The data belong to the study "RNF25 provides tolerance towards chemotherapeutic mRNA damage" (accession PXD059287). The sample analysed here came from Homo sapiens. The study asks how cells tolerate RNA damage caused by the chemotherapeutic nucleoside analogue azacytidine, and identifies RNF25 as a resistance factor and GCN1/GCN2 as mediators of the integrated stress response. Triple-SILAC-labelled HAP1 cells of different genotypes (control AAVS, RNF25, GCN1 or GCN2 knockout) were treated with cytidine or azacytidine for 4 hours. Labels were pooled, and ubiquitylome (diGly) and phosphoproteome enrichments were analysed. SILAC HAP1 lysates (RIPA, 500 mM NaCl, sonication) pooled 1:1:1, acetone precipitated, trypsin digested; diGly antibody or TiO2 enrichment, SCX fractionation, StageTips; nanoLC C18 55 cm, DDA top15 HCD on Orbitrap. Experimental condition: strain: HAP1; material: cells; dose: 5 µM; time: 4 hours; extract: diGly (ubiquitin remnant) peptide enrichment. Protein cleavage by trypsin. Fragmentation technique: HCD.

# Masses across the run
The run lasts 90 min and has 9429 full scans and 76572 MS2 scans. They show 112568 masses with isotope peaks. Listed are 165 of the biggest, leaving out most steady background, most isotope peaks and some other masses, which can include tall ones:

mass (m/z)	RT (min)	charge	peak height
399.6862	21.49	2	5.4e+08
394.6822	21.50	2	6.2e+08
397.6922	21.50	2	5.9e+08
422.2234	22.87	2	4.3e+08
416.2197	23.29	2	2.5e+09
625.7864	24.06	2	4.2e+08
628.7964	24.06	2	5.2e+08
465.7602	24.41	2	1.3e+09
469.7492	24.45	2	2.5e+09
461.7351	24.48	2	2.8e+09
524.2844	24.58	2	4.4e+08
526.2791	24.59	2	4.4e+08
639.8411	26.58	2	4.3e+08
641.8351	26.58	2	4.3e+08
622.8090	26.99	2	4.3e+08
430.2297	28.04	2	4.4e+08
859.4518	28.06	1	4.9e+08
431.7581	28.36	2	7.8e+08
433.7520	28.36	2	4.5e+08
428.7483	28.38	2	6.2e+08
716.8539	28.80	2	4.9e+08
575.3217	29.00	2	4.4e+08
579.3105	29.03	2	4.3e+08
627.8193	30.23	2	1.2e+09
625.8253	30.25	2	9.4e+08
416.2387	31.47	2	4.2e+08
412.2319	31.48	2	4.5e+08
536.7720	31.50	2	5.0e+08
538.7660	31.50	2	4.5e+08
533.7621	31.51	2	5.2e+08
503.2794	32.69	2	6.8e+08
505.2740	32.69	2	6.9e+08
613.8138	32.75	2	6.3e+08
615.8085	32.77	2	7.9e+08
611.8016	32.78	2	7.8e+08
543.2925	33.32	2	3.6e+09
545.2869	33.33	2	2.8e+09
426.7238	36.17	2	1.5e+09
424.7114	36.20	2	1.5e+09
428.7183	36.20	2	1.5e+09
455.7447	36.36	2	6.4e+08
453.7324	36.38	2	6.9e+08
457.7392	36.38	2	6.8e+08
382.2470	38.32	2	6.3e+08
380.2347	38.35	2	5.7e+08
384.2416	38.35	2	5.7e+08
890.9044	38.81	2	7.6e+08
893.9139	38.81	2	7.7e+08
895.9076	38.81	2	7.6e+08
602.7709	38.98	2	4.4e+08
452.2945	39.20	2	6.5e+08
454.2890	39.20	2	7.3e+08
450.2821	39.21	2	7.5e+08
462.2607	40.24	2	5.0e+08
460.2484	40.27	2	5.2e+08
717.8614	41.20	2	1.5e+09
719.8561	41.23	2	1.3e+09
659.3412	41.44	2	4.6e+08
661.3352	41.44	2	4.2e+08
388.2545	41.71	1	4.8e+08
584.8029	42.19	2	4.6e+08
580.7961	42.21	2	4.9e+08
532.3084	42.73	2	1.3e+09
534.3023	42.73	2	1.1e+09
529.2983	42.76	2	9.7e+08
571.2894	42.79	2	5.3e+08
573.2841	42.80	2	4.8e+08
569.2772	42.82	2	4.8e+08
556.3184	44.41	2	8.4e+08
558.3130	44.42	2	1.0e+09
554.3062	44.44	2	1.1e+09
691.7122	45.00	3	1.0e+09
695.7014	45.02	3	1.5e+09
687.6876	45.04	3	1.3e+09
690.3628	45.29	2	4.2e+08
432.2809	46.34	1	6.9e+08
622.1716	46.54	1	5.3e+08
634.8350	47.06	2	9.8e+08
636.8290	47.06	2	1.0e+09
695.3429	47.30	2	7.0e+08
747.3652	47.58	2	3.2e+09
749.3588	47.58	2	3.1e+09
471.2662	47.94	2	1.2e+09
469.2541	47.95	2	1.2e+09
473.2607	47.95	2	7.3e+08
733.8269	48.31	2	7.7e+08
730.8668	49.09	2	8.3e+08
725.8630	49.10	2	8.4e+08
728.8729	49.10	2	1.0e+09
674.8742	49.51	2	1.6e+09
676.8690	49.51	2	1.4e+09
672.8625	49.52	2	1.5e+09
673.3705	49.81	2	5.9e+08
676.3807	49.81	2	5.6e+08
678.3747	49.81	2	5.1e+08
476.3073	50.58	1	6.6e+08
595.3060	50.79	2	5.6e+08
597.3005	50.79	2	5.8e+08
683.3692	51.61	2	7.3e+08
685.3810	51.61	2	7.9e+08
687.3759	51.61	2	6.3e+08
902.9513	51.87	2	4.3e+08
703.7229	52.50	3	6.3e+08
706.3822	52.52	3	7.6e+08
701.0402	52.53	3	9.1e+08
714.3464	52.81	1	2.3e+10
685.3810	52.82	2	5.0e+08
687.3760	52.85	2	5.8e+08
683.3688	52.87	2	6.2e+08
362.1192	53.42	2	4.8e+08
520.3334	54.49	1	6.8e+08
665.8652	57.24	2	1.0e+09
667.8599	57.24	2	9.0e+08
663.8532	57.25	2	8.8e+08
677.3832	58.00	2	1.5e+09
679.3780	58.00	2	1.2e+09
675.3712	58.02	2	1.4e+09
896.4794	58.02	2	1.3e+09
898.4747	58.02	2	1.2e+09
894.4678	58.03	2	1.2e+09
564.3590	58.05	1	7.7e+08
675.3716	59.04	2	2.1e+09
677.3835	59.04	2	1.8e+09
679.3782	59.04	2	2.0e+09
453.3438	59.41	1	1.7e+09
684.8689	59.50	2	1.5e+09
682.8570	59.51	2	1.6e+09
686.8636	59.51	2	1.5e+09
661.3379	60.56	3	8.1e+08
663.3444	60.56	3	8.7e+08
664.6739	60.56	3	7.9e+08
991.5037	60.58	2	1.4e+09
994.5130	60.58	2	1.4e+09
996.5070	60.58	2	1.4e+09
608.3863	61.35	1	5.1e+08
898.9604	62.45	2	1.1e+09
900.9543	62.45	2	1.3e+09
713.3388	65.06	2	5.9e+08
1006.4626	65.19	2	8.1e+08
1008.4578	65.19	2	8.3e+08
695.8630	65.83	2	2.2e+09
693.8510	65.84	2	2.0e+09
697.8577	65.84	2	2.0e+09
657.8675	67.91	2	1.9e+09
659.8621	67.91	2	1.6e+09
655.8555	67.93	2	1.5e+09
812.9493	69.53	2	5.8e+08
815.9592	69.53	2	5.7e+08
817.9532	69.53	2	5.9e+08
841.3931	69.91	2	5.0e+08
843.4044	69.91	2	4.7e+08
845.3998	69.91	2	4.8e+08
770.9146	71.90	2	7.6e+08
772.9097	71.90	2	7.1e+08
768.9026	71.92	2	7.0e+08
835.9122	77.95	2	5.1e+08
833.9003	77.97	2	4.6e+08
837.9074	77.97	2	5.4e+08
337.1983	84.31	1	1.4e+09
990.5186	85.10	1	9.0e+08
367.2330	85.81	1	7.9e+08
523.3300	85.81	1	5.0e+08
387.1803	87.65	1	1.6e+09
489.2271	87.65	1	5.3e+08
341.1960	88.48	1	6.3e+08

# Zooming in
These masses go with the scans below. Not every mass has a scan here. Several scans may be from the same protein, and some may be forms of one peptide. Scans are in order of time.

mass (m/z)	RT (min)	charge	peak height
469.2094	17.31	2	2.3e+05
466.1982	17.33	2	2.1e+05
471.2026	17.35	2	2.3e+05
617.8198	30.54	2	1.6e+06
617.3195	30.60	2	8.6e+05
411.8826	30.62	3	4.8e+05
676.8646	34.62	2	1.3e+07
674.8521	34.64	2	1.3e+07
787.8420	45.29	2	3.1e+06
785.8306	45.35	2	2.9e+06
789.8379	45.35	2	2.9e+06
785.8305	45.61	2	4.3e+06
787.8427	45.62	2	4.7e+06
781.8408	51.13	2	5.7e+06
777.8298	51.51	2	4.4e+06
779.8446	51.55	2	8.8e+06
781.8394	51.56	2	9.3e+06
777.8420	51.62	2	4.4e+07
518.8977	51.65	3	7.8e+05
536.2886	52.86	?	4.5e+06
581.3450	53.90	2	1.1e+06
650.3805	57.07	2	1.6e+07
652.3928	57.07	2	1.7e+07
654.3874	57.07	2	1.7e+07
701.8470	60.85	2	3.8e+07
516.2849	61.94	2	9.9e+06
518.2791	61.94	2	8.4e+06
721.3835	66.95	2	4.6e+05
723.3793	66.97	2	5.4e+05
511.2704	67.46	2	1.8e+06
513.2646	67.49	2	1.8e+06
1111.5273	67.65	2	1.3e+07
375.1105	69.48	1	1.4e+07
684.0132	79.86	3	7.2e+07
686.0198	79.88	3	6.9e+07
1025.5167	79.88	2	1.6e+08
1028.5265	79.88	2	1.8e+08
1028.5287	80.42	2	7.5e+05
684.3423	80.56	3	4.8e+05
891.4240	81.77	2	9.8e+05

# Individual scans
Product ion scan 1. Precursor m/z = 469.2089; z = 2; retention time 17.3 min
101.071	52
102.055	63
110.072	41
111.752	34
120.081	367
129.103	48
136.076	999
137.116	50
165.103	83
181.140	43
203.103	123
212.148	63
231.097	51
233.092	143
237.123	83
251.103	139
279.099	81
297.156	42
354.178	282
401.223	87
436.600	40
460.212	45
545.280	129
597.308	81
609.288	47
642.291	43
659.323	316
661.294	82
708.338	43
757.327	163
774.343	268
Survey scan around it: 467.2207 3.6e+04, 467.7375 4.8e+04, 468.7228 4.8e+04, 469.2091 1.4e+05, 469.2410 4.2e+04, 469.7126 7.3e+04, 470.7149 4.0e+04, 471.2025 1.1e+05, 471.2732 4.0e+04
Best candidate: YDNGSGYR[+6.0201] (99%)
Peak assignments:
y1: 181.140
y3: 401.223
y5: 545.280
y6: 659.323
y7: 774.343
b2: 279.099
y6-NH3: 642.291
y7-NH3: 757.327
a2: 251.103
Y immonium: 136.076

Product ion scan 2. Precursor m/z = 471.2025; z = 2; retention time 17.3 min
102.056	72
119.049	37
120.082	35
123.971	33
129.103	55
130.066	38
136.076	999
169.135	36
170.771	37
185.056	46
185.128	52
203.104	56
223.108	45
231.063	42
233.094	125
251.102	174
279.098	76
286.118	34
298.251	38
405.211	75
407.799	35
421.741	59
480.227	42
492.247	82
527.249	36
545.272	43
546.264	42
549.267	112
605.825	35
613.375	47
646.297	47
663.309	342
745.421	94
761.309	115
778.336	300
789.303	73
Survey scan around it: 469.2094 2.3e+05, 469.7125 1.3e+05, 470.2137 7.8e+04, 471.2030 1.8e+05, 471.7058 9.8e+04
Compared with scan 1, this peptide measures about 3.99 Da heavier. The peaks in common include scan 1's b2. Moved by the same mass: scan 1's y1 to 185.128, y3 to 405.211, y5 to 549.267, y6 to 663.309, y7 to 778.336.
Best candidate: YDNGSGYR[+10.0083] (99%)
Peak assignments:
y1: 185.128
y3: 405.211
y4: 492.247
y5: 549.267
y6: 663.309
y7: 778.336
b2: 279.098
y7-NH3: 761.309
a2: 251.102
Y immonium: 136.076

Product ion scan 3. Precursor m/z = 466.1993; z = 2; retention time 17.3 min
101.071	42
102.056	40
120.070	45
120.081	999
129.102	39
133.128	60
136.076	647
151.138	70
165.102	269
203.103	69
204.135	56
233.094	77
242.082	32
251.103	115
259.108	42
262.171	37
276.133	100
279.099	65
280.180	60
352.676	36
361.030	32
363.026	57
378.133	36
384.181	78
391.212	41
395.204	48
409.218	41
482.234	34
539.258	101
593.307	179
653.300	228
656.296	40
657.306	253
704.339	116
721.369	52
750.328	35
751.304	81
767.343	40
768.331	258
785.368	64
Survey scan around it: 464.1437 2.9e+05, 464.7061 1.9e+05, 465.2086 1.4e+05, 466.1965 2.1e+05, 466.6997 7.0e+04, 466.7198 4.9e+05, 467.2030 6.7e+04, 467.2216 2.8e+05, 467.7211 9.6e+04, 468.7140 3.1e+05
Compared with scan 1, this peptide measures about 6.02 Da lighter. Shared peaks include that scan's b2. Moved by the same mass: that scan's y3 to 395.204, y5 to 539.258, y6 to 653.300, y7 to 768.331.
Best candidate: YDNGSGYR (99%)
Peak assignments:
y3: 395.204
y4: 482.234
y5: 539.258
y6: 653.300
y7: 768.331
b2: 279.099
y7-NH3: 751.304
a2: 251.103
Y immonium: 136.076

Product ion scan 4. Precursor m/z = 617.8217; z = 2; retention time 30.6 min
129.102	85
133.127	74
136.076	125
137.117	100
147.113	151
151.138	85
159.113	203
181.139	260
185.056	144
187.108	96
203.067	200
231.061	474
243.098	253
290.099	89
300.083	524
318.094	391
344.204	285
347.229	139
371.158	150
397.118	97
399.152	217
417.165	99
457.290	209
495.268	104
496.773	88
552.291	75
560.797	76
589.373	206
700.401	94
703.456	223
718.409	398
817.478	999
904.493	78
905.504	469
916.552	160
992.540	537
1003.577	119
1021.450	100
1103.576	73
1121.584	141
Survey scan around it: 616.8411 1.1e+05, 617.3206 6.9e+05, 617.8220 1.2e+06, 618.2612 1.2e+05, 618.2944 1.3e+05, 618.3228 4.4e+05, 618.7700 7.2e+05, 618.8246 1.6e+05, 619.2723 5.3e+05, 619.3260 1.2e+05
Best candidate: DDSVVEK[+114.0429]SLK at M+1 (99%)
Peak assignments:
y1: 147.113
y3: 347.229
y4: 589.373
y5: 718.409
y6: 817.478
y7: 916.552
y8: 1003.577
b2: 231.061
b3: 318.094
b4: 417.165
y1-H2O: 129.102
y5-H2O: 700.401
b3-H2O: 300.083
b4-H2O: 399.152
a2: 203.067
a3: 290.099
int(SV-CO): 159.113
int(SV): 187.108

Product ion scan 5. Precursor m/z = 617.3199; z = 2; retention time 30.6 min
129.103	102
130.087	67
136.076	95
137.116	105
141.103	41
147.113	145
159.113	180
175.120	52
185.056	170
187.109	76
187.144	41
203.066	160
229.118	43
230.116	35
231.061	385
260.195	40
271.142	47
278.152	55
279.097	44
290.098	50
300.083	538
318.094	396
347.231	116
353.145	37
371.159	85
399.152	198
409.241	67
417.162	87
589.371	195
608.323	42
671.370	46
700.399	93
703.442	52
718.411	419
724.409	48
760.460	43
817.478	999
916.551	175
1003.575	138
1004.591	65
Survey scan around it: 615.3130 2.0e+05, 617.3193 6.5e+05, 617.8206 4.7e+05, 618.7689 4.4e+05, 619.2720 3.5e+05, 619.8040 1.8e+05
Best candidate: DDSVVEK[+114.0429]SLK (99%)
Peak assignments:
y1: 147.113
y2: 260.195
y3: 347.231
y4: 589.371
y5: 718.411
y6: 817.478
y6^2: 409.241
y7: 916.551
y8: 1003.575
b2: 231.061
b3: 318.094
b4: 417.162
y1-H2O: 129.103
y1-NH3: 130.087
y5-H2O: 700.399
b3-H2O: 300.083
b4-H2O: 399.152
a2: 203.066
a3: 290.098
prec-H2O^2: 608.323
int(SV-CO): 159.113
int(SV): 187.109
int(VE): 229.118

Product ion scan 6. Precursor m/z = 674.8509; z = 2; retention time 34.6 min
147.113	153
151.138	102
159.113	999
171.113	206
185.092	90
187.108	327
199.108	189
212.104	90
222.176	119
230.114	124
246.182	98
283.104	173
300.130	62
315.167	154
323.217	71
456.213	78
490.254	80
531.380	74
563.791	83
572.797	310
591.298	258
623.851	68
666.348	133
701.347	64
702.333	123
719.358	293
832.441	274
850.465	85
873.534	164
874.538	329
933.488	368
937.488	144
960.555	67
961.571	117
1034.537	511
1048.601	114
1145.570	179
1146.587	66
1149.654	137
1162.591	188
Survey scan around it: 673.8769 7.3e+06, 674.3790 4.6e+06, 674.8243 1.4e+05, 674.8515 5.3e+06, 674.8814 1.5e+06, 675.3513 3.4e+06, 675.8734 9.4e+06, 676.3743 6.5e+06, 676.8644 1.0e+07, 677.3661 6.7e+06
Best candidate: SVQTTLQTDEVK (99%)
Peak assignments:
y1: 147.113
y2: 246.182
y4: 490.254
y5: 591.298
y6: 719.358
y7: 832.441
y8: 933.488
y9: 1034.537
y10: 1162.591
b2: 187.108
b3: 315.167
y6-H2O: 701.347
y6-NH3: 702.333
y10-NH3: 1145.570
y10-H2O^2: 572.797
a2: 159.113
int(QT-H2O): 212.104
int(QT): 230.114

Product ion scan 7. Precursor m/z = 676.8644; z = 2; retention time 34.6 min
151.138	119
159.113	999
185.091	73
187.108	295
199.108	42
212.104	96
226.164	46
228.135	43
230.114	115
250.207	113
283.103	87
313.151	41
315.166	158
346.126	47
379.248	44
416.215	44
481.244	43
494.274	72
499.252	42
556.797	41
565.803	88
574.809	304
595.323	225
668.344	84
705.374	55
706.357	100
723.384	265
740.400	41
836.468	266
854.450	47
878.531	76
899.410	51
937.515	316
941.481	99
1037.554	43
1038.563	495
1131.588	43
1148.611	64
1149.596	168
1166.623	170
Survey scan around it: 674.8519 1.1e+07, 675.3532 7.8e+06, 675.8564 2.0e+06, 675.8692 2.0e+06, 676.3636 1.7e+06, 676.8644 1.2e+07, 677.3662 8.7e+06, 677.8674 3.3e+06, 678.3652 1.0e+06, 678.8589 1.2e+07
Compared with scan 6, the neutral mass is about 4.03 Da heavier. Recurring here: scan 6's b2 and b3. Shifted by that mass: scan 6's y1 to 151.138, y2 to 250.207, y4 to 494.274, y5 to 595.323, y6 to 723.384.
Best candidate: SVQTTLQTDEVK[+4.0251] (99%)
Peak assignments:
y1: 151.138
y2: 250.207
y3: 379.248
y4: 494.274
y5: 595.323
y6: 723.384
y7: 836.468
y8: 937.515
y9: 1038.563
y10: 1166.623
b2: 187.108
b3: 315.166
b4: 416.215
y6-H2O: 705.374
y6-NH3: 706.357
y10-H2O: 1148.611
y10-NH3: 1149.596
y10-H2O^2: 574.809
b5-H2O: 499.252
b7-H2O: 740.400
a2: 159.113
int(QT-H2O): 212.104
int(VQ): 228.135
int(QT): 230.114
int(TDE): 346.126

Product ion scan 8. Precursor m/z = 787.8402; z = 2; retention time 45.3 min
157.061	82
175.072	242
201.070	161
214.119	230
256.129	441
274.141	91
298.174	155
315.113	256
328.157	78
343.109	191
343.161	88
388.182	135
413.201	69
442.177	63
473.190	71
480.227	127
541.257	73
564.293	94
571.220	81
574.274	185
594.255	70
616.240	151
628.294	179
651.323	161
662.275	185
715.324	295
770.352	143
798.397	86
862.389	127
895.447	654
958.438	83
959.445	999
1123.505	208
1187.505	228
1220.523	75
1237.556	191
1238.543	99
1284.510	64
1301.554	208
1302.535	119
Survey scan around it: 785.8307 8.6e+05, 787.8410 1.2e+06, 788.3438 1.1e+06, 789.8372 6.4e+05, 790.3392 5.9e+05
Best candidate: SSVNC[+125.0477]PFSSQDM[+15.9949]K[+4.0251] (90%)
Peak assignments:
y2: 298.174
y3: 413.201
y4: 541.257
y5: 628.294
y6: 715.324
y7: 862.389
y8: 959.445
y8^2: 480.227
y9: 1187.505
y9^2: 594.255
y10: 1301.554
b2: 175.072
b3: 274.141
b4: 388.182
b5: 616.240
y5-CH4SO: 564.293
y6-CH4SO: 651.323
y7-CH4SO: 798.397
y8-CH4SO: 895.447
y9-CH4SO: 1123.505
y10-CH4SO: 1237.556
y10-NH3: 1284.510
b2-H2O: 157.061
b3-H2O: 256.129
int(VN): 214.119
int(NC[+125.0477]-CO): 315.113
int(NC[+125.0477]): 343.109
int(VNC[+125.0477]): 442.177
int(C[+125.0477]PF): 473.190
int(PFSSQD): 662.275

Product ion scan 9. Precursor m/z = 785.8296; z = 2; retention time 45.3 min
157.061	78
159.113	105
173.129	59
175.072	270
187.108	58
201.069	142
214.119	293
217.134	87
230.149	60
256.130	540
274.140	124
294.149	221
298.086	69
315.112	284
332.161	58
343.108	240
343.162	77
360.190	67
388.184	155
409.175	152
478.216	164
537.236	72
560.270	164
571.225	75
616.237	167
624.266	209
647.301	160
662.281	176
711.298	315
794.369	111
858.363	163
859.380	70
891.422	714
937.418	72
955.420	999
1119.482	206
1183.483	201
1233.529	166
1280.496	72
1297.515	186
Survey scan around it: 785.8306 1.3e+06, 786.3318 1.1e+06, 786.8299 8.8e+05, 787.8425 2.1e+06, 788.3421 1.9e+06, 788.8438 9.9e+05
Relative to scan 8, this peptide measures about 4.02 Da lighter. The peaks in common include that scan's b2, b3, b4 and b5. Moved by the same mass: scan 8's y2 to 294.149, y3 to 409.175, y4 to 537.236, y5 to 624.266, y6 to 711.298.
Best candidate: SSVNC[+125.0477]PFSSQDM[+15.9949]K (90%)
Peak assignments:
y2: 294.149
y3: 409.175
y4: 537.236
y5: 624.266
y6: 711.298
y7: 858.363
y8: 955.420
y8^2: 478.216
y9: 1183.483
y10: 1297.515
b2: 175.072
b3: 274.140
b4: 388.184
b5: 616.237
y2-CH4SO: 230.149
y5-CH4SO: 560.270
y6-CH4SO: 647.301
y7-CH4SO: 794.369
y8-CH4SO: 891.422
y8-H2O: 937.418
y9-CH4SO: 1119.482
y10-CH4SO: 1233.529
y10-NH3: 1280.496
b2-H2O: 157.061
b3-H2O: 256.130
a4: 360.190
int(SV-CO): 159.113
int(SV): 187.108
int(VN): 214.119
int(NC[+125.0477]-CO): 315.112
int(PFS): 332.161
int(NC[+125.0477]): 343.108
int(PFSSQD): 662.281

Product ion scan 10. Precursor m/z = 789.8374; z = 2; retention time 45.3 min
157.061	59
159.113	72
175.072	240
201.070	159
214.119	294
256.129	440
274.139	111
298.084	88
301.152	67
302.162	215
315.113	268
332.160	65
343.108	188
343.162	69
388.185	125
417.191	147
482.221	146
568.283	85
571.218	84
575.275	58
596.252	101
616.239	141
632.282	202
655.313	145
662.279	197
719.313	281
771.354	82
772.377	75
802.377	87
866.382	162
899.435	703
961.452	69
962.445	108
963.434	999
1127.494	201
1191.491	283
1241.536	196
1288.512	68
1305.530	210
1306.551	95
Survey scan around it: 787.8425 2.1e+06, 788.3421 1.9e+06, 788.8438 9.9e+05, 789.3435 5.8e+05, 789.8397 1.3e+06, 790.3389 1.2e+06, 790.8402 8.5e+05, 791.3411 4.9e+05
Relative to scan 9, this peptide measures about 8.02 Da heavier. The peaks in common include that scan's b2, b3, b4 and b5. Shifted by that mass: that scan's y2 to 302.162, y3 to 417.191, y5 to 632.282, y6 to 719.313, y7 to 866.382.
Best candidate: SSVNC[+125.0477]PFSSQDM[+15.9949]K[+8.0142] (90%)
Peak assignments:
y2: 302.162
y3: 417.191
y5: 632.282
y6: 719.313
y7: 866.382
y8: 963.434
y8^2: 482.221
y9: 1191.491
y9^2: 596.252
y10: 1305.530
b2: 175.072
b3: 274.139
b4: 388.185
b5: 616.239
y5-CH4SO: 568.283
y6-CH4SO: 655.313
y8-CH4SO: 899.435
y9-CH4SO: 1127.494
y10-CH4SO: 1241.536
y10-NH3: 1288.512
b2-H2O: 157.061
b3-H2O: 256.129
int(VN): 214.119
int(SVN): 301.152
int(NC[+125.0477]-CO): 315.113
int(PFS): 332.160
int(NC[+125.0477]): 343.108
int(PFSSQD): 662.279

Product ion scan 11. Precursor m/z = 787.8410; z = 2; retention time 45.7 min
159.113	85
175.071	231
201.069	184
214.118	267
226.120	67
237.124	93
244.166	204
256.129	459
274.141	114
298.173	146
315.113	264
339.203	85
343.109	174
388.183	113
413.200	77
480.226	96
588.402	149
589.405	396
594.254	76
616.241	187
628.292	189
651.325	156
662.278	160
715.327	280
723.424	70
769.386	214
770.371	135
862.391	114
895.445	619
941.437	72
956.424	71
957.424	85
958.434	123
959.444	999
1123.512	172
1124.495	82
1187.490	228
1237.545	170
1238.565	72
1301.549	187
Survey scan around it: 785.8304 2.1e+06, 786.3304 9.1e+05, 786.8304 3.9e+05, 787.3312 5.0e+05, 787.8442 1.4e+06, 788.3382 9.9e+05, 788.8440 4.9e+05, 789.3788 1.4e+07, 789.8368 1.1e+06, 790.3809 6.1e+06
Same precursor as scan 8 and at about the same time. Recurring here: that scan's y3, y5, y6, y7, y8, y8^2, y9^2 and y10.
Best candidate: SSVNC[+125.0477]PFSSQDM[+15.9949]K[+4.0251] (90%)
Peak assignments:
y2: 298.173
y3: 413.200
y5: 628.292
y6: 715.327
y7: 862.391
y8: 959.444
y8^2: 480.226
y9^2: 594.254
y10: 1301.549
b2: 175.071
b3: 274.141
b4: 388.183
b5: 616.241
y6-CH4SO: 651.325
y8-CH4SO: 895.445
y8-H2O: 941.437
y10-CH4SO: 1237.545
b3-H2O: 256.129
int(VN): 214.118
int(NC[+125.0477]-CO): 315.113
int(NC[+125.0477]): 343.109
int(PFSSQD): 662.278

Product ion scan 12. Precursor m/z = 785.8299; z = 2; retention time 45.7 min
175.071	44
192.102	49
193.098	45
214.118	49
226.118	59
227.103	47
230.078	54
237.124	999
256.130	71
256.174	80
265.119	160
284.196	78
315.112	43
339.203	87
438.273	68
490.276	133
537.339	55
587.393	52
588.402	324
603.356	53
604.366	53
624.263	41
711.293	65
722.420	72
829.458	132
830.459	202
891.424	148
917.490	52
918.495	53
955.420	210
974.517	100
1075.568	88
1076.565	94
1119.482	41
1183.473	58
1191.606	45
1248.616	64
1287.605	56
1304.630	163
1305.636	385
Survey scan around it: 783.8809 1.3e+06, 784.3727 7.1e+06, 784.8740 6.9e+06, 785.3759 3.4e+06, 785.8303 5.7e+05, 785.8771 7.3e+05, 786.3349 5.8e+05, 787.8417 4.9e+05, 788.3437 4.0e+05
The same precursor as scan 9 and at about the same time. Shared peaks include that scan's b2, y5, y6, y8 and y9.
Best candidate: SSVNC[+125.0477]PFSSQDM[+15.9949]K (90%)
Peak assignments:
y5: 624.263
y6: 711.293
y8: 955.420
y9: 1183.473
b2: 175.071
y8-CH4SO: 891.424
y9-CH4SO: 1119.482
b3-H2O: 256.130

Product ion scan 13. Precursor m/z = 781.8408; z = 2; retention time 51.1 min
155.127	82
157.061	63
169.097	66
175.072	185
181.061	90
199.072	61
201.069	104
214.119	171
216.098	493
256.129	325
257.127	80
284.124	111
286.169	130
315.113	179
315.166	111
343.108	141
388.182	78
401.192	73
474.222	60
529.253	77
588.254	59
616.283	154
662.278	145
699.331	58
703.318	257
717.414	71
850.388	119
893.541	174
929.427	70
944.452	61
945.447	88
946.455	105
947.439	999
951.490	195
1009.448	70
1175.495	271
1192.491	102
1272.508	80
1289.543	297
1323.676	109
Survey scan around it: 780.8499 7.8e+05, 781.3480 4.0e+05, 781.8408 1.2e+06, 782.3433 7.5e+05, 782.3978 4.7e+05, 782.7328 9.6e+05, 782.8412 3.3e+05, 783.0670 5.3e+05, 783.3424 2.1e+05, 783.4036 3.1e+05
Against scan 10, this peptide measures about 15.99 Da lighter. Shared peaks include that scan's b2 and b4. Moved by the same mass: scan 10's y2 to 286.169, y3 to 401.192, y5 to 616.283, y6 to 703.318, y7 to 850.388.
Best candidate: SSVNC[+125.0477]PFSSQDMK[+8.0142] (90%)
Peak assignments:
y1: 155.127
y2: 286.169
y3: 401.192
y4: 529.253
y5: 616.283
y6: 703.318
y7: 850.388
y8: 947.439
y8^2: 474.222
y9: 1175.495
y9^2: 588.254
y10: 1289.543
b2: 175.072
b4: 388.182
y8-H2O: 929.427
y10-NH3: 1272.508
b2-H2O: 157.061
b3-H2O: 256.129
int(VN): 214.119
int(SQ): 216.098
int(NC[+125.0477]-CO): 315.113
int(NC[+125.0477]): 343.108
int(PFSSQD): 662.278

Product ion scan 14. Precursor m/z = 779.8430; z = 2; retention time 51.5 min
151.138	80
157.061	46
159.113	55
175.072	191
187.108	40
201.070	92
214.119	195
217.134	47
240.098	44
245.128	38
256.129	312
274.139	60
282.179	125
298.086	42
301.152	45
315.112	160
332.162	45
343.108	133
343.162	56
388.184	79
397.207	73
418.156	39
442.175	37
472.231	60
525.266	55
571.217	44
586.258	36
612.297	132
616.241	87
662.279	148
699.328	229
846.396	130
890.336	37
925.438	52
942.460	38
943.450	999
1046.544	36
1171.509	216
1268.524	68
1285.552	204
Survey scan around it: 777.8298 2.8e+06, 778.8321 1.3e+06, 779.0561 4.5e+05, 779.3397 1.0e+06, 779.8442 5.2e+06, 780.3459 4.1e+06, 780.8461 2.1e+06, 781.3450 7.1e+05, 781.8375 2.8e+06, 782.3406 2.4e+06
Relative to scan 8, the neutral mass is about 15.99 Da lighter. Recurring here: that scan's b2, b3, b4 and b5. Shifted by that mass: that scan's y2 to 282.179, y3 to 397.207, y4 to 525.266, y5 to 612.297, y6 to 699.328.
Best candidate: SSVNC[+125.0477]PFSSQDMK[+4.0251] (90%)
Peak assignments:
y1: 151.138
y2: 282.179
y3: 397.207
y4: 525.266
y5: 612.297
y6: 699.328
y7: 846.396
y8: 943.450
y8^2: 472.231
y9: 1171.509
y9^2: 586.258
y10: 1285.552
b2: 175.072
b3: 274.139
b4: 388.184
b5: 616.241
y8-H2O: 925.438
y10-NH3: 1268.524
b2-H2O: 157.061
b3-H2O: 256.129
int(SV-CO): 159.113
int(SV): 187.108
int(VN): 214.119
int(PF-CO): 217.134
int(PF): 245.128
int(SVN): 301.152
int(NC[+125.0477]-CO): 315.112
int(PFS): 332.162
int(NC[+125.0477]): 343.108
int(SSQD): 418.156
int(VNC[+125.0477]): 442.175
int(PFSSQD): 662.279

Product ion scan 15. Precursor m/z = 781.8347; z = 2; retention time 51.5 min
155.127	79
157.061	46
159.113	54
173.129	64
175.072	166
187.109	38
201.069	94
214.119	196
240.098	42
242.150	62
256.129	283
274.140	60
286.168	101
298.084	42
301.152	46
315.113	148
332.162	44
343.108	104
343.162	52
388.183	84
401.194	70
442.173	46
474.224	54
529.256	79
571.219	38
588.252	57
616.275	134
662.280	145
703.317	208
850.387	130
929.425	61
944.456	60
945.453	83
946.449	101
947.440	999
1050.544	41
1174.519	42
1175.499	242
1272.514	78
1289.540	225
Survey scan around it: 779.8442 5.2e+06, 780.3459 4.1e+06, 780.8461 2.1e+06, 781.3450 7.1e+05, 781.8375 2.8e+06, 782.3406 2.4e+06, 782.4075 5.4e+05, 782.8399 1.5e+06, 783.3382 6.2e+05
The same precursor as scan 13 and at about the same time. Shared peaks include scan 13's y4, y6, y7, y8, y8^2, y9, y9^2 and y10.
Best candidate: SSVNC[+125.0477]PFSSQDMK[+8.0142] (90%)
Peak assignments:
y1: 155.127
y2: 286.168
y3: 401.194
y4: 529.256
y6: 703.317
y7: 850.387
y8: 947.440
y8^2: 474.224
y9: 1175.499
y9^2: 588.252
y10: 1289.540
b2: 175.072
b3: 274.140
b4: 388.183
y8-H2O: 929.425
y10-NH3: 1272.514
b2-H2O: 157.061
b3-H2O: 256.129
int(SV-CO): 159.113
int(SV): 187.109
int(VN): 214.119
int(SVN): 301.152
int(NC[+125.0477]-CO): 315.113
int(PFS): 332.162
int(NC[+125.0477]): 343.108
int(VNC[+125.0477]): 442.173
int(PFSSQD): 662.280

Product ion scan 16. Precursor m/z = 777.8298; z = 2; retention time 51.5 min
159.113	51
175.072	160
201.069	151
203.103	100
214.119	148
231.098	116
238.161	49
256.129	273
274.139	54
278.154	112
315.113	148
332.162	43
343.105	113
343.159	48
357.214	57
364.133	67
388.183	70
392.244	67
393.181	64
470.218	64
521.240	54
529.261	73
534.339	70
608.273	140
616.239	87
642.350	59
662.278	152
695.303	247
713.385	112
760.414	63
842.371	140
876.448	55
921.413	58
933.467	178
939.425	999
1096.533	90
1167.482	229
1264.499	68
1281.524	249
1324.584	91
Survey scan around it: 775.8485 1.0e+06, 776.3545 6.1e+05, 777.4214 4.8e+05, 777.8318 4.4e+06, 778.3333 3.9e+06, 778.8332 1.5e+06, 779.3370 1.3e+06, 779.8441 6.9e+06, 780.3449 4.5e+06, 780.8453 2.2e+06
Relative to scan 14, this peptide measures about 4.03 Da lighter. The peaks in common include that scan's b2, b3, b4 and b5. Shifted by that mass: scan 14's y2 to 278.154, y3 to 393.181, y4 to 521.240, y5 to 608.273, y6 to 695.303.
Best candidate: SSVNC[+125.0477]PFSSQDMK (90%)
Peak assignments:
y2: 278.154
y3: 393.181
y4: 521.240
y5: 608.273
y6: 695.303
y7: 842.371
y8: 939.425
y8^2: 470.218
y9: 1167.482
y10: 1281.524
b2: 175.072
b3: 274.139
b4: 388.183
b5: 616.239
y8-H2O: 921.413
y10-NH3: 1264.499
b3-H2O: 256.129
int(VN): 214.119
int(NC[+125.0477]-CO): 315.113
int(PFS): 332.162
int(NC[+125.0477]): 343.105
int(PFSSQD): 662.278

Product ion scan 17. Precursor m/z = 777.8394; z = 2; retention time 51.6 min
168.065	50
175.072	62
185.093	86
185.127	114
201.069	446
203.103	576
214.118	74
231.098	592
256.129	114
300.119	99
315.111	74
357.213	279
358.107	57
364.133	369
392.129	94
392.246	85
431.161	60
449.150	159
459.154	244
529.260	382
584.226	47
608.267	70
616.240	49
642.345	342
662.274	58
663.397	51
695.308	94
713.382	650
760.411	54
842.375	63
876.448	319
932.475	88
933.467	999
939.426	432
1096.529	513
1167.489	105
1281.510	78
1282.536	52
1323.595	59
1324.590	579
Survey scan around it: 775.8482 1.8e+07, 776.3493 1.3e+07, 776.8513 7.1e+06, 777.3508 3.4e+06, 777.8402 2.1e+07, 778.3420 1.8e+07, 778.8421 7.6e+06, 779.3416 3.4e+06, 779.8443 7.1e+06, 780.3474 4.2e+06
The same precursor as scan 16 and at about the same time. Shared peaks include scan 16's b2, b5, y5, y6, y7, y8, y9 and y10.
Best candidate: SSVNC[+125.0477]PFSSQDMK (90%)
Peak assignments:
y5: 608.267
y6: 695.308
y7: 842.375
y8: 939.426
y9: 1167.489
y10: 1281.510
b2: 175.072
b5: 616.240
b3-H2O: 256.129

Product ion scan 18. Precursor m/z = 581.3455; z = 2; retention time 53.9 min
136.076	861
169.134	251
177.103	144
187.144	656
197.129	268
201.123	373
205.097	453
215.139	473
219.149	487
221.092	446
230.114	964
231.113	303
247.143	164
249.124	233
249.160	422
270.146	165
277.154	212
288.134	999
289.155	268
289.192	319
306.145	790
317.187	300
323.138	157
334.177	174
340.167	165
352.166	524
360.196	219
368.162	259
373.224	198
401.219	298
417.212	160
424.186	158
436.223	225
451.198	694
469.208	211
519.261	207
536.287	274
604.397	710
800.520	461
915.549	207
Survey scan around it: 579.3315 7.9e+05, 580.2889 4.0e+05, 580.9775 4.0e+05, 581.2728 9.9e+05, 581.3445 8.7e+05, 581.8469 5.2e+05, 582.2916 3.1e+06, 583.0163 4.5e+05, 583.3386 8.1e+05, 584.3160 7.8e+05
Best candidate: VFDPVPVGVTK[+4.0251] (60%); alternatively another sequence or form (40%)
Peak assignments:
y6: 604.397
y8: 800.520
y9: 915.549
b2: 247.143
a2: 219.149
a3: 334.177

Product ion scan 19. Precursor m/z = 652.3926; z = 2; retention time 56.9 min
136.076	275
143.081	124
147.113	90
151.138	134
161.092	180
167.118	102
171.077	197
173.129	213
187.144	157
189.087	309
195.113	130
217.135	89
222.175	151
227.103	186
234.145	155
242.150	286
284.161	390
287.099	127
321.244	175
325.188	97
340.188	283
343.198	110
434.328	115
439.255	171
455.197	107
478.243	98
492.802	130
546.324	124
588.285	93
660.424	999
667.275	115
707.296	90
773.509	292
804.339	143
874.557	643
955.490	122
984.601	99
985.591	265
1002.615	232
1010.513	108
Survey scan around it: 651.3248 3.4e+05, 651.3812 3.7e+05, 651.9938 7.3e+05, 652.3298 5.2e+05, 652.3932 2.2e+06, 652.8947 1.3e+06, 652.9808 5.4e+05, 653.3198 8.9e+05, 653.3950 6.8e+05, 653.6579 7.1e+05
Best candidate: STLQTLPEIVAK[+4.0251] (99%)
Peak assignments:
y1: 151.138
y2: 222.175
y3: 321.244
y4: 434.328
y6: 660.424
y7: 773.509
y8: 874.557
y9: 1002.615
b2: 189.087
y9-H2O: 984.601
y9-NH3: 985.591
y9-H2O^2: 492.802
b2-H2O: 171.077
b3-H2O: 284.161
a2: 161.092
int(PE): 227.103
int(LQ): 242.150
int(TLQ-H2O): 325.188
int(LPE): 340.188
int(TLQ): 343.198
int(PEIV): 439.255

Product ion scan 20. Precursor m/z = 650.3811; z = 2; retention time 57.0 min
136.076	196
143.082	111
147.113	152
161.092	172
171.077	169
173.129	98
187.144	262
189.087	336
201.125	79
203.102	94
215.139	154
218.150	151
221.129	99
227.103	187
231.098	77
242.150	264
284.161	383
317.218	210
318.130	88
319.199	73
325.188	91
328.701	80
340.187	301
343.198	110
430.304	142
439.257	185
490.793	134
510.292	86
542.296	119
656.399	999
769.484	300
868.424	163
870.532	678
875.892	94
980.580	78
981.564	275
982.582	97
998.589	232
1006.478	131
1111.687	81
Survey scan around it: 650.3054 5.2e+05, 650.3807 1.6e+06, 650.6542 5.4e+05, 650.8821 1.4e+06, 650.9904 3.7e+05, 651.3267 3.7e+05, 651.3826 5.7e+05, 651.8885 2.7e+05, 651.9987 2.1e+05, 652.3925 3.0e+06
Against scan 19, this peptide measures about 4.02 Da lighter. Recurring here: scan 19's b2. Moved by the same mass: that scan's y1 to 147.113, y2 to 218.150, y3 to 317.218, y4 to 430.304, y6 to 656.399.
Best candidate: STLQTLPEIVAK (99%)
Peak assignments:
y1: 147.113
y2: 218.150
y3: 317.218
y4: 430.304
y6: 656.399
y6^2: 328.701
y7: 769.484
y8: 870.532
y9: 998.589
b2: 189.087
y2-NH3: 201.125
y9-H2O: 980.580
y9-NH3: 981.564
y9-H2O^2: 490.793
b2-H2O: 171.077
b3-H2O: 284.161
a2: 161.092
int(TL-CO): 187.144
int(TL): 215.139
int(PE): 227.103
int(LQ): 242.150
int(TLQ-H2O): 325.188
int(LPE): 340.187
int(TLQ): 343.198
int(PEIV): 439.257
int(PEIVA): 510.292

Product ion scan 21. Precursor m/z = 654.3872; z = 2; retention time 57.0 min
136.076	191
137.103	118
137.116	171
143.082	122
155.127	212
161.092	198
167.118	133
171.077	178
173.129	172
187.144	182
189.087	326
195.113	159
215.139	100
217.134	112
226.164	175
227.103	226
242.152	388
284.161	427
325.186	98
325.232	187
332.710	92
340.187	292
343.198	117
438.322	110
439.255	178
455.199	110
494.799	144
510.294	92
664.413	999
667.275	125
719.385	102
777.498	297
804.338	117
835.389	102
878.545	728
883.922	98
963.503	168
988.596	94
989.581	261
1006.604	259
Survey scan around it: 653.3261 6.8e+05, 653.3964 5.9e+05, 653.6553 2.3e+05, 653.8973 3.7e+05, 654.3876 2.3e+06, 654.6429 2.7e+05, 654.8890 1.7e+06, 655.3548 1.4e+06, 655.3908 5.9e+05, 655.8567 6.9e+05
Compared with scan 20, this peptide measures about 8.01 Da heavier. The peaks in common include scan 20's b2. Moved by the same mass, divided by the ion's charge: that scan's y1 to 155.127, y2 to 226.164, y3 to 325.232, y6 to 664.413, y6^2 to 332.710.
Best candidate: STLQTLPEIVAK[+8.0142] (99%)
Peak assignments:
y1: 155.127
y2: 226.164
y3: 325.232
y6: 664.413
y6^2: 332.710
y7: 777.498
y8: 878.545
y9: 1006.604
b2: 189.087
y1-H2O: 137.116
y9-H2O: 988.596
y9-NH3: 989.581
y9-H2O^2: 494.799
b2-H2O: 171.077
b3-H2O: 284.161
a2: 161.092
int(TL-CO): 187.144
int(TL): 215.139
int(PE): 227.103
int(LQ): 242.152
int(TLQ-H2O): 325.186
int(LPE): 340.187
int(TLQ): 343.198
int(PEIV): 439.255
int(PEIVA): 510.294

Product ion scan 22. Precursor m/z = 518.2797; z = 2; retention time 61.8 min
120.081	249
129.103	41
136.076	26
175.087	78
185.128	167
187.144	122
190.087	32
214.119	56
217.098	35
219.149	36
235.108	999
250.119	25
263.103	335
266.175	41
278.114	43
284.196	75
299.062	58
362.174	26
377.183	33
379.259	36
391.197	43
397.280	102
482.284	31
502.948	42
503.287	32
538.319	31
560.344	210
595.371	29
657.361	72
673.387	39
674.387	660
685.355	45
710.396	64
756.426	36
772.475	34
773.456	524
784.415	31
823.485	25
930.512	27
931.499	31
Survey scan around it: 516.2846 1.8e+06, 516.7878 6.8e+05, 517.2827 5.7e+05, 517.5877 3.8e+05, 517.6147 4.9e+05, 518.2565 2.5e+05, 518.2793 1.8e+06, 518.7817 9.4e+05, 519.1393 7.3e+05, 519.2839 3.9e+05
Best candidate: DFVNYLVR[+10.0083] (99%)
Peak assignments:
y1: 185.128
y2: 284.196
y3: 397.280
y4: 560.344
y5: 674.387
y6: 773.456
b2: 263.103
b3: 362.174
y5-NH3: 657.361
y6-NH3: 756.426
a2: 235.108
int(VN): 214.119
int(NY-CO): 250.119
int(NY): 278.114
int(VNY): 377.183
int(NYL): 391.197
F immonium: 120.081
Y immonium: 136.076

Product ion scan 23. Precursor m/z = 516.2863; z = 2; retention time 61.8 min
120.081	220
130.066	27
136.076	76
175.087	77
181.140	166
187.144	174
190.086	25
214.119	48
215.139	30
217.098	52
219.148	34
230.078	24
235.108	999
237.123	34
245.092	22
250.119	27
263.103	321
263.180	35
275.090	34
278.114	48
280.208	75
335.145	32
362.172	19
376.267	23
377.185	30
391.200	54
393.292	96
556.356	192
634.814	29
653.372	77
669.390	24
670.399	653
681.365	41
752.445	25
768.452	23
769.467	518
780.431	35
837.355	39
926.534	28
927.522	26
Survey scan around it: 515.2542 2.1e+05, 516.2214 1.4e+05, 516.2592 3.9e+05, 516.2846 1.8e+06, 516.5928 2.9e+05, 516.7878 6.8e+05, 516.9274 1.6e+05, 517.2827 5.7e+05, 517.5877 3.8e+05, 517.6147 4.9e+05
Against scan 22, the neutral mass is about 3.99 Da lighter. Shared peaks include that scan's b2 and b3. Shifted by that mass: scan 22's y1 to 181.140, y2 to 280.208, y3 to 393.292, y4 to 556.356, y5 to 670.399.
Best candidate: DFVNYLVR[+6.0201] (99%)
Peak assignments:
y1: 181.140
y2: 280.208
y3: 393.292
y4: 556.356
y5: 670.399
y6: 769.467
b2: 263.103
b3: 362.172
y2-NH3: 263.180
y3-NH3: 376.267
y5-NH3: 653.372
y6-NH3: 752.445
b2-H2O: 245.092
a2: 235.108
int(VN): 214.119
int(NY-CO): 250.119
int(NY): 278.114
int(VNY): 377.185
int(NYL): 391.200
F immonium: 120.081
Y immonium: 136.076

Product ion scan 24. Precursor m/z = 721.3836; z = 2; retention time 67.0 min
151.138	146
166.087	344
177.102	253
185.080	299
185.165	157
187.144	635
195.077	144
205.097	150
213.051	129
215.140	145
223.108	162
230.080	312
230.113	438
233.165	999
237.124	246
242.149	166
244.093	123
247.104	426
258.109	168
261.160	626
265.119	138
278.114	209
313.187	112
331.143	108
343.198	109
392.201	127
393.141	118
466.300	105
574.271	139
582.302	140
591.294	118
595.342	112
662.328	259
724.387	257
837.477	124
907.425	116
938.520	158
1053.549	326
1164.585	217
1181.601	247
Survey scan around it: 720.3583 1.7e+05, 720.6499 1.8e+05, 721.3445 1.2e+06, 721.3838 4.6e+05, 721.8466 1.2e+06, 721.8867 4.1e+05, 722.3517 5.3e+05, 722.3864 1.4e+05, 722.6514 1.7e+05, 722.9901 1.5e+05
Best candidate: FLQDTIEEMALK[+4.0251] (99%)
Peak assignments:
y1: 151.138
y4: 466.300
y5: 595.342
y6: 724.387
y7: 837.477
y8: 938.520
y9: 1053.549
y10: 1181.601
b2: 261.160
y10-NH3: 1164.585
y10-H2O^2: 582.302
a2: 233.165

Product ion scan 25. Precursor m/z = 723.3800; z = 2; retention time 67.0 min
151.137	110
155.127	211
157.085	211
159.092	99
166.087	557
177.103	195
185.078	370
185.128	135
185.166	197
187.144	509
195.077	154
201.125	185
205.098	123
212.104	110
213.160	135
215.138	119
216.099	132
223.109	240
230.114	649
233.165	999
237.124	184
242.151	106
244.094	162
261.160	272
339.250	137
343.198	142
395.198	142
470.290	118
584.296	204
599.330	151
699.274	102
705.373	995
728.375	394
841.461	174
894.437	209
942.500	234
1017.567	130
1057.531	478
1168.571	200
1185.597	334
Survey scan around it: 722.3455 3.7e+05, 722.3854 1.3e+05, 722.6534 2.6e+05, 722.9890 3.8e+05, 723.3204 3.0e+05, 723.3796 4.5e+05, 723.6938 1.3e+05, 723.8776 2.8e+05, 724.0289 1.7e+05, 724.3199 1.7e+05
Relative to scan 24, this peptide measures about 3.99 Da heavier. Shared peaks include scan 24's b2. Shifted by that mass: that scan's y1 to 155.127, y4 to 470.290, y5 to 599.330, y6 to 728.375, y7 to 841.461.
Best candidate: FLQDTIEEMALK[+8.0142] (99%)
Peak assignments:
y1: 155.127
y3: 339.250
y4: 470.290
y5: 599.330
y6: 728.375
y7: 841.461
y8: 942.500
y9: 1057.531
y10: 1185.597
b2: 261.160
y10-NH3: 1168.571
y10-H2O^2: 584.296
a2: 233.165

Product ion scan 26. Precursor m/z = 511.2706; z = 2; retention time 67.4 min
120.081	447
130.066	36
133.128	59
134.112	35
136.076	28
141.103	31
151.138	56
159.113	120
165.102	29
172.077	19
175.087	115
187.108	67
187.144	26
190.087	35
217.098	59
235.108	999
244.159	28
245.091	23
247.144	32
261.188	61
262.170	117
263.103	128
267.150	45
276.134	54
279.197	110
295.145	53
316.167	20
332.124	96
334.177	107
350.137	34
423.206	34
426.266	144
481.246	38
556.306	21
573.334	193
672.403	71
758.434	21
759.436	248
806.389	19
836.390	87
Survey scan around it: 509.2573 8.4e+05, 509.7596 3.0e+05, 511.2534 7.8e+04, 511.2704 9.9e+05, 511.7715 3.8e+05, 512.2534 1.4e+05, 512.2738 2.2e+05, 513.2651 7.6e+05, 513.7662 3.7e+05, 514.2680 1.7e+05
Best candidate: DFSVFFQK[+4.0251] (99%)
Peak assignments:
y1: 151.138
y2: 279.197
y3: 426.266
y4: 573.334
y5: 672.403
y6: 759.436
b2: 263.103
b3: 350.137
y1-H2O: 133.128
y1-NH3: 134.112
y2-H2O: 261.188
y2-NH3: 262.170
y4-NH3: 556.306
b2-H2O: 245.091
b3-H2O: 332.124
a2: 235.108
int(SV-CO): 159.113
int(SV): 187.108
int(VF): 247.144
int(FF-CO): 267.150
int(FQ): 276.134
int(FF): 295.145
int(FSV-H2O): 316.167
int(FSV): 334.177
int(FFQ): 423.206
int(FSVF): 481.246
F immonium: 120.081

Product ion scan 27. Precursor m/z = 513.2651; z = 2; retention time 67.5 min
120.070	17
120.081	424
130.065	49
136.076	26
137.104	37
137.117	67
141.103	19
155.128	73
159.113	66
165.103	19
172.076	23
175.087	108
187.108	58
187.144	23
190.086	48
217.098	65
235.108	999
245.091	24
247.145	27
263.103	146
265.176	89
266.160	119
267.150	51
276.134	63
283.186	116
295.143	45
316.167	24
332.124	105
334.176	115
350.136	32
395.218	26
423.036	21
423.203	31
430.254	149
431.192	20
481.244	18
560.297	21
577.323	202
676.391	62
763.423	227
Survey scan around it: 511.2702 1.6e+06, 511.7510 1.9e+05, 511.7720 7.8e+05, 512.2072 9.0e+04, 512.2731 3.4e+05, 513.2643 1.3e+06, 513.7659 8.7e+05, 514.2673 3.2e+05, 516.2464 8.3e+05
Relative to scan 26, this peptide measures about 3.99 Da heavier. Recurring here: that scan's b2 and b3. Shifted by that mass: that scan's y1 to 155.128, y2 to 283.186, y3 to 430.254, y4 to 577.323, y5 to 676.391.
Best candidate: DFSVFFQK[+8.0142] (99%)
Peak assignments:
y1: 155.128
y2: 283.186
y3: 430.254
y4: 577.323
y5: 676.391
y6: 763.423
b2: 263.103
b3: 350.136
y1-H2O: 137.117
y2-H2O: 265.176
y2-NH3: 266.160
y4-NH3: 560.297
b2-H2O: 245.091
b3-H2O: 332.124
b4-H2O: 431.192
a2: 235.108
int(SV-CO): 159.113
int(SV): 187.108
int(VF): 247.145
int(FF-CO): 267.150
int(FQ): 276.134
int(FF): 295.143
int(FSV-H2O): 316.167
int(FSV): 334.176
int(FFQ): 423.203
int(FSVF): 481.244
F immonium: 120.081

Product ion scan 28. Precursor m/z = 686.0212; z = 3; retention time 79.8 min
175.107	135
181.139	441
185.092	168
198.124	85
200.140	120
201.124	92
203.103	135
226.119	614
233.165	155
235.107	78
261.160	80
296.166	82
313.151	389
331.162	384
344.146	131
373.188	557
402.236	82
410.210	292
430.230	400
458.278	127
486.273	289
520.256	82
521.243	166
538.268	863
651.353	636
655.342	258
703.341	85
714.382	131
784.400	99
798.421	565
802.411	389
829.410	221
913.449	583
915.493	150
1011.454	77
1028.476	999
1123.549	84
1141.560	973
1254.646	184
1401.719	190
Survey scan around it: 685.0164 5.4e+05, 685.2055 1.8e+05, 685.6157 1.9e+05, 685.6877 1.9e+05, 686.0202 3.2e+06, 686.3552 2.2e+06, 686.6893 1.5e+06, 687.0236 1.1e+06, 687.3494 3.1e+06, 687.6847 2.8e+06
Best candidate: TTQVPQFILDDFIQNDR[+6.0201] (99%)
Peak assignments:
y1: 181.139
y2: 296.166
y3: 410.210
y4: 538.268
y5: 651.353
y6: 798.421
y7: 913.449
y8: 1028.476
y9: 1141.560
y10: 1254.646
y11: 1401.719
b2: 203.103
b3: 331.162
b4: 430.230
b6: 655.342
b7: 802.411
b8: 915.493
y4-H2O: 520.256
y4-NH3: 521.243
y8-NH3: 1011.454
y9-H2O: 1123.549
b2-H2O: 185.092
b3-H2O: 313.151
b7-H2O: 784.400
a2: 175.107
a4: 402.236
int(PQ-CO): 198.124
int(PQ): 226.119
int(FI-CO): 233.165
int(FI): 261.160
int(LDD): 344.146
int(PQF): 373.188
int(PQFI): 486.273
int(PQFILD): 714.382

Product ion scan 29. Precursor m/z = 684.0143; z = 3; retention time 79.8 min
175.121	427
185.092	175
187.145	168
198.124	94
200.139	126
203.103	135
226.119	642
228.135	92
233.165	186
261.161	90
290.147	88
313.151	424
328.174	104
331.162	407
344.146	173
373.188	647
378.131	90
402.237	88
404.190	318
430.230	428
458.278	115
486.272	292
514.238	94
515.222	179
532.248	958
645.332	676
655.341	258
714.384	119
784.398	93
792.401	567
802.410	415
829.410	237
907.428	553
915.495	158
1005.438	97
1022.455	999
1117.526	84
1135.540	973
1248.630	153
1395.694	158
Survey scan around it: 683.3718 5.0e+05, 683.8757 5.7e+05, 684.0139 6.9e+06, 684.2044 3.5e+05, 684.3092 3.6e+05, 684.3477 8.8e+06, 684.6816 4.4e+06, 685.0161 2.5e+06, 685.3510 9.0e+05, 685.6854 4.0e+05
Against scan 28, this peptide measures about 6.02 Da lighter. The peaks in common include scan 28's b2, b3, b4, b6, b7 and b8. Shifted by that mass: that scan's y1 to 175.121, y2 to 290.147, y3 to 404.190, y4 to 532.248, y5 to 645.332.
Best candidate: TTQVPQFILDDFIQNDR (99%)
Peak assignments:
y1: 175.121
y2: 290.147
y3: 404.190
y4: 532.248
y5: 645.332
y6: 792.401
y7: 907.428
y8: 1022.455
y9: 1135.540
y10: 1248.630
y11: 1395.694
b2: 203.103
b3: 331.162
b4: 430.230
b6: 655.341
b7: 802.410
b8: 915.495
y4-H2O: 514.238
y4-NH3: 515.222
y9-H2O: 1117.526
b2-H2O: 185.092
b3-H2O: 313.151
b7-H2O: 784.398
a4: 402.237
int(PQ-CO): 198.124
int(QV-CO): 200.139
int(PQ): 226.119
int(QV): 228.135
int(FI-CO): 233.165
int(FI): 261.161
int(LDD): 344.146
int(PQF): 373.188
int(DDF): 378.131
int(PQFI): 486.272
int(PQFILD): 714.384

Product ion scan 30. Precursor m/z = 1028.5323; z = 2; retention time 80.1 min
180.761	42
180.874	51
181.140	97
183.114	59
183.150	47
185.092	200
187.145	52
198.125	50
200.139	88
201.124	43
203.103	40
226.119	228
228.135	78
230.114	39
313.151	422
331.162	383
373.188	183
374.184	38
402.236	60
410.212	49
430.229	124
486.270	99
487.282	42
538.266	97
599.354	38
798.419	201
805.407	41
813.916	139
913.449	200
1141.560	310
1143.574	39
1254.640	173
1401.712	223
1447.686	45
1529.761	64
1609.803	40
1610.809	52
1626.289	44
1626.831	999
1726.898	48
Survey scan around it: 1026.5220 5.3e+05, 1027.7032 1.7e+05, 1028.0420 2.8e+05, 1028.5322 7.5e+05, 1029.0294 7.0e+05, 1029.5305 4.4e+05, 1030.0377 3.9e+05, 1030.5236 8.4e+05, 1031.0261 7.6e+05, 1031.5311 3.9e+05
The same neutral mass as scan 28, at another charge and at about the same time. Shared peaks include scan 28's y1, y3, y4, y6, y7, y9, y10 and y11.
Best candidate: TTQVPQFILDDFIQNDR[+6.0201] (99%)
Peak assignments:
y1: 181.140
y3: 410.212
y4: 538.266
y6: 798.419
y7: 913.449
y9: 1141.560
y10: 1254.640
y11: 1401.712
y12: 1529.761
y13: 1626.831
y13^2: 813.916
b2: 203.103
b3: 331.162
b4: 430.229
y13-NH3: 1609.803
y13-NH3^2: 805.407
b2-H2O: 185.092
b3-H2O: 313.151
a4: 402.236
int(PQ-CO): 198.125
int(QV-CO): 200.139
int(PQ): 226.119
int(QV): 228.135
int(TQ): 230.114
int(PQF): 373.188
int(PQFI): 486.270
int(PQFIL): 599.354
y13-NH3 M+1: 1610.809

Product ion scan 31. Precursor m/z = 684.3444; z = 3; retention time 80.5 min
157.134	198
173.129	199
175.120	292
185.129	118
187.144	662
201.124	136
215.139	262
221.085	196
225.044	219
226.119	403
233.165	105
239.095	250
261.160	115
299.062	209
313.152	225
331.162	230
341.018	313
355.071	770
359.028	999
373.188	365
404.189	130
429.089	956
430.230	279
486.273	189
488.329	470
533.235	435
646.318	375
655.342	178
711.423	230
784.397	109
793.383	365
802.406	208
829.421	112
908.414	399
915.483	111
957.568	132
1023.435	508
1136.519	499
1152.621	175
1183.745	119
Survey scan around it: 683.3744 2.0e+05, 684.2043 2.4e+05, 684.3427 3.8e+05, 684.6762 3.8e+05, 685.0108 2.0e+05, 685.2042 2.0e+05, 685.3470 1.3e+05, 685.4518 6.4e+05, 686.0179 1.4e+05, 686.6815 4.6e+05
Against scan 29, the neutral mass is about 0.99 Da heavier. Recurring here: scan 29's b3, b4, b6, b7, b8, y1 and y3. Shifted by that mass: scan 29's y4 to 533.235, y5 to 646.318, y6 to 793.383, y7 to 908.414, y8 to 1023.435.
Best candidate: TTQVPQFILDDFIQ[+0.9840]NDR (98%)
Peak assignments:
y1: 175.120
y3: 404.189
y4: 533.235
y5: 646.318
y6: 793.383
y7: 908.414
y8: 1023.435
y9: 1136.519
b3: 331.162
b4: 430.230
b6: 655.342
b7: 802.406
b8: 915.483
b3-H2O: 313.152
b7-H2O: 784.397
int(PQF): 373.188
int(PQFI): 486.273

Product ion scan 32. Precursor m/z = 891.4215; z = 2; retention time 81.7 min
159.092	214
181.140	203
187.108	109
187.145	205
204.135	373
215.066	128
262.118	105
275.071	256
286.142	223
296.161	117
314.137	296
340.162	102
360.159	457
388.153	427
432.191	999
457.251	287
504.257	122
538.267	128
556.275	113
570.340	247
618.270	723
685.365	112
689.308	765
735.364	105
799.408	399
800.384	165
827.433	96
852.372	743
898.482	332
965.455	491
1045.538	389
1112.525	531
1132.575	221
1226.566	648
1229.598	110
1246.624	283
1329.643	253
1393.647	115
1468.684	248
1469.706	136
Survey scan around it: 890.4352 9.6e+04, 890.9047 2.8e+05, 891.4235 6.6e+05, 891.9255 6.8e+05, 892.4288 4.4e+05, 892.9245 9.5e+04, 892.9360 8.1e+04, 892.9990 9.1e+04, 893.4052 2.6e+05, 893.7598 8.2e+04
Best candidate: [+42.0106]-GDVK[+114.0429]NFLYAWC[+125.0477]GK (90%)
Peak assignments:
y2: 204.135
y3: 432.191
y4: 618.270
y5: 689.308
y6: 852.372
y7: 965.455
y8: 1112.525
y9: 1226.566
b2: 215.066
b3: 314.137
b4: 556.275
y2-NH3: 187.108
b4-H2O: 538.267
a3: 286.142
int(NF): 262.118
int(K[+114.0429]NF): 504.257
W immonium: 159.092

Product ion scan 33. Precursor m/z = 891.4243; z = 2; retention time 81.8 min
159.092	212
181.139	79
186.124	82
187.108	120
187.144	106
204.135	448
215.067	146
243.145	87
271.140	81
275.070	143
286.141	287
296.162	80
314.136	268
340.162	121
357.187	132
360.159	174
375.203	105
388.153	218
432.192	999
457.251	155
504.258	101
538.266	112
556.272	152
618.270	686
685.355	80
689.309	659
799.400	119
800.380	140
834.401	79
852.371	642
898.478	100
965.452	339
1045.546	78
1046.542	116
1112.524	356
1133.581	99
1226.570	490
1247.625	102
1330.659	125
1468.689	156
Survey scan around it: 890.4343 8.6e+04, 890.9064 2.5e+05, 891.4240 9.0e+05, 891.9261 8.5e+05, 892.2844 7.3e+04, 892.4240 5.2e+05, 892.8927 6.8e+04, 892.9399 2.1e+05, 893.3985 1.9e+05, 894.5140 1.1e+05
The same precursor as scan 32 and at about the same time. Recurring here: that scan's y2, y3, y4, y5, y6, y7, y8 and y9.
Best candidate: [+42.0106]-GDVK[+114.0429]NFLYAWC[+125.0477]GK (90%)
Peak assignments:
y2: 204.135
y3: 432.192
y4: 618.270
y5: 689.309
y6: 852.371
y7: 965.452
y8: 1112.524
y9: 1226.570
b2: 215.067
b3: 314.136
b4: 556.272
y2-H2O: 186.124
y2-NH3: 187.108
b4-H2O: 538.266
a3: 286.141
int(K[+114.0429]N): 357.187
int(NFL): 375.203
int(K[+114.0429]NF): 504.258
W immonium: 159.092

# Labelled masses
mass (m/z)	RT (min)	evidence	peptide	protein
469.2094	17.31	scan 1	YDNGSGYR[+6.0201]	DHX9
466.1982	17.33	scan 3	YDNGSGYR	DHX9
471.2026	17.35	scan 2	YDNGSGYR[+10.0083]	DHX9
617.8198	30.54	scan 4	DDSVVEK[+114.0429]SLK at M+1	LETM1
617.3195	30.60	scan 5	DDSVVEK[+114.0429]SLK	LETM1
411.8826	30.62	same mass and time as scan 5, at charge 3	DDSVVEK[+114.0429]SLK	LETM1
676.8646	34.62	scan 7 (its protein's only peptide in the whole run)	SVQTTLQTDEVK[+4.0251]	ERLIN1 (or a close relative) (rests on one peptide)
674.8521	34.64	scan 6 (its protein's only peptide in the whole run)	SVQTTLQTDEVK	ERLIN1 (or a close relative) (rests on one peptide)
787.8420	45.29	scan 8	SSVNC[+125.0477]PFSSQDM[+15.9949]K[+4.0251]	DHX9
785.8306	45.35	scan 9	SSVNC[+125.0477]PFSSQDM[+15.9949]K	DHX9
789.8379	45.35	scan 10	SSVNC[+125.0477]PFSSQDM[+15.9949]K[+8.0142]	DHX9
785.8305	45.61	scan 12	SSVNC[+125.0477]PFSSQDM[+15.9949]K	DHX9
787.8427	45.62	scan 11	SSVNC[+125.0477]PFSSQDM[+15.9949]K[+4.0251]	DHX9
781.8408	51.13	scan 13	SSVNC[+125.0477]PFSSQDMK[+8.0142]	DHX9
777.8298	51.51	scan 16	SSVNC[+125.0477]PFSSQDMK	DHX9
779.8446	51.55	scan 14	SSVNC[+125.0477]PFSSQDMK[+4.0251]	DHX9
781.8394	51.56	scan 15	SSVNC[+125.0477]PFSSQDMK[+8.0142]	DHX9
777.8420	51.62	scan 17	SSVNC[+125.0477]PFSSQDMK	DHX9
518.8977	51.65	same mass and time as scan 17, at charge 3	SSVNC[+125.0477]PFSSQDMK	DHX9
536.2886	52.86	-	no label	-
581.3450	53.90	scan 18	VFDPVPVGVTK[+4.0251] (uncertain)	DHX9, if the peptide is right
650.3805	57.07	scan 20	STLQTLPEIVAK	LETM1
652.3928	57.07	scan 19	STLQTLPEIVAK[+4.0251]	LETM1
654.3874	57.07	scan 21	STLQTLPEIVAK[+8.0142]	LETM1
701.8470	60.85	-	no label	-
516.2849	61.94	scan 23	DFVNYLVR[+6.0201]	DHX9
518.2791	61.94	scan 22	DFVNYLVR[+10.0083]	DHX9
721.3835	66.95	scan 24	FLQDTIEEMALK[+4.0251]	LETM1
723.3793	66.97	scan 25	FLQDTIEEMALK[+8.0142]	LETM1
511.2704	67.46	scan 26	DFSVFFQK[+4.0251]	LETM1
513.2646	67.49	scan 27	DFSVFFQK[+8.0142]	LETM1
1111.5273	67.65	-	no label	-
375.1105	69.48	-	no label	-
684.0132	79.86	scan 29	TTQVPQFILDDFIQNDR	DHX9
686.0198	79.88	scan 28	TTQVPQFILDDFIQNDR[+6.0201]	DHX9
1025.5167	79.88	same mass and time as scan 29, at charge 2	TTQVPQFILDDFIQNDR	DHX9
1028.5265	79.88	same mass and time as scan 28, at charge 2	TTQVPQFILDDFIQNDR[+6.0201]	DHX9
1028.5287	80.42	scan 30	TTQVPQFILDDFIQNDR[+6.0201]	DHX9
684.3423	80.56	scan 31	TTQVPQFILDDFIQ[+0.9840]NDR	DHX9
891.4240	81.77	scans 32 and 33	[+42.0106]-GDVK[+114.0429]NFLYAWC[+125.0477]GK	DHX9

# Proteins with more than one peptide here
- Scans 1, 2, 3, 8, 9, 10, 11, 12, 13, 14, 15, 16, 17, 22, 23, 28, 29, 30, 31, 32 and 33: 5 peptides of ATP-dependent RNA helicase A (DHX9, Q08211). These scans cover residues 2-14, 64-71, 418-434, 1025-1037 and 1167-1174 of its 1270 residues. Scan 18 may belong here too.
- Scans 4, 5, 19, 20, 21, 24, 25, 26 and 27: 4 peptides of Mitochondrial proton/calcium exchanger protein (LETM1, O95202). These scans cover residues 116-125, 263-274, 285-292 and 435-446 of its 739 residues.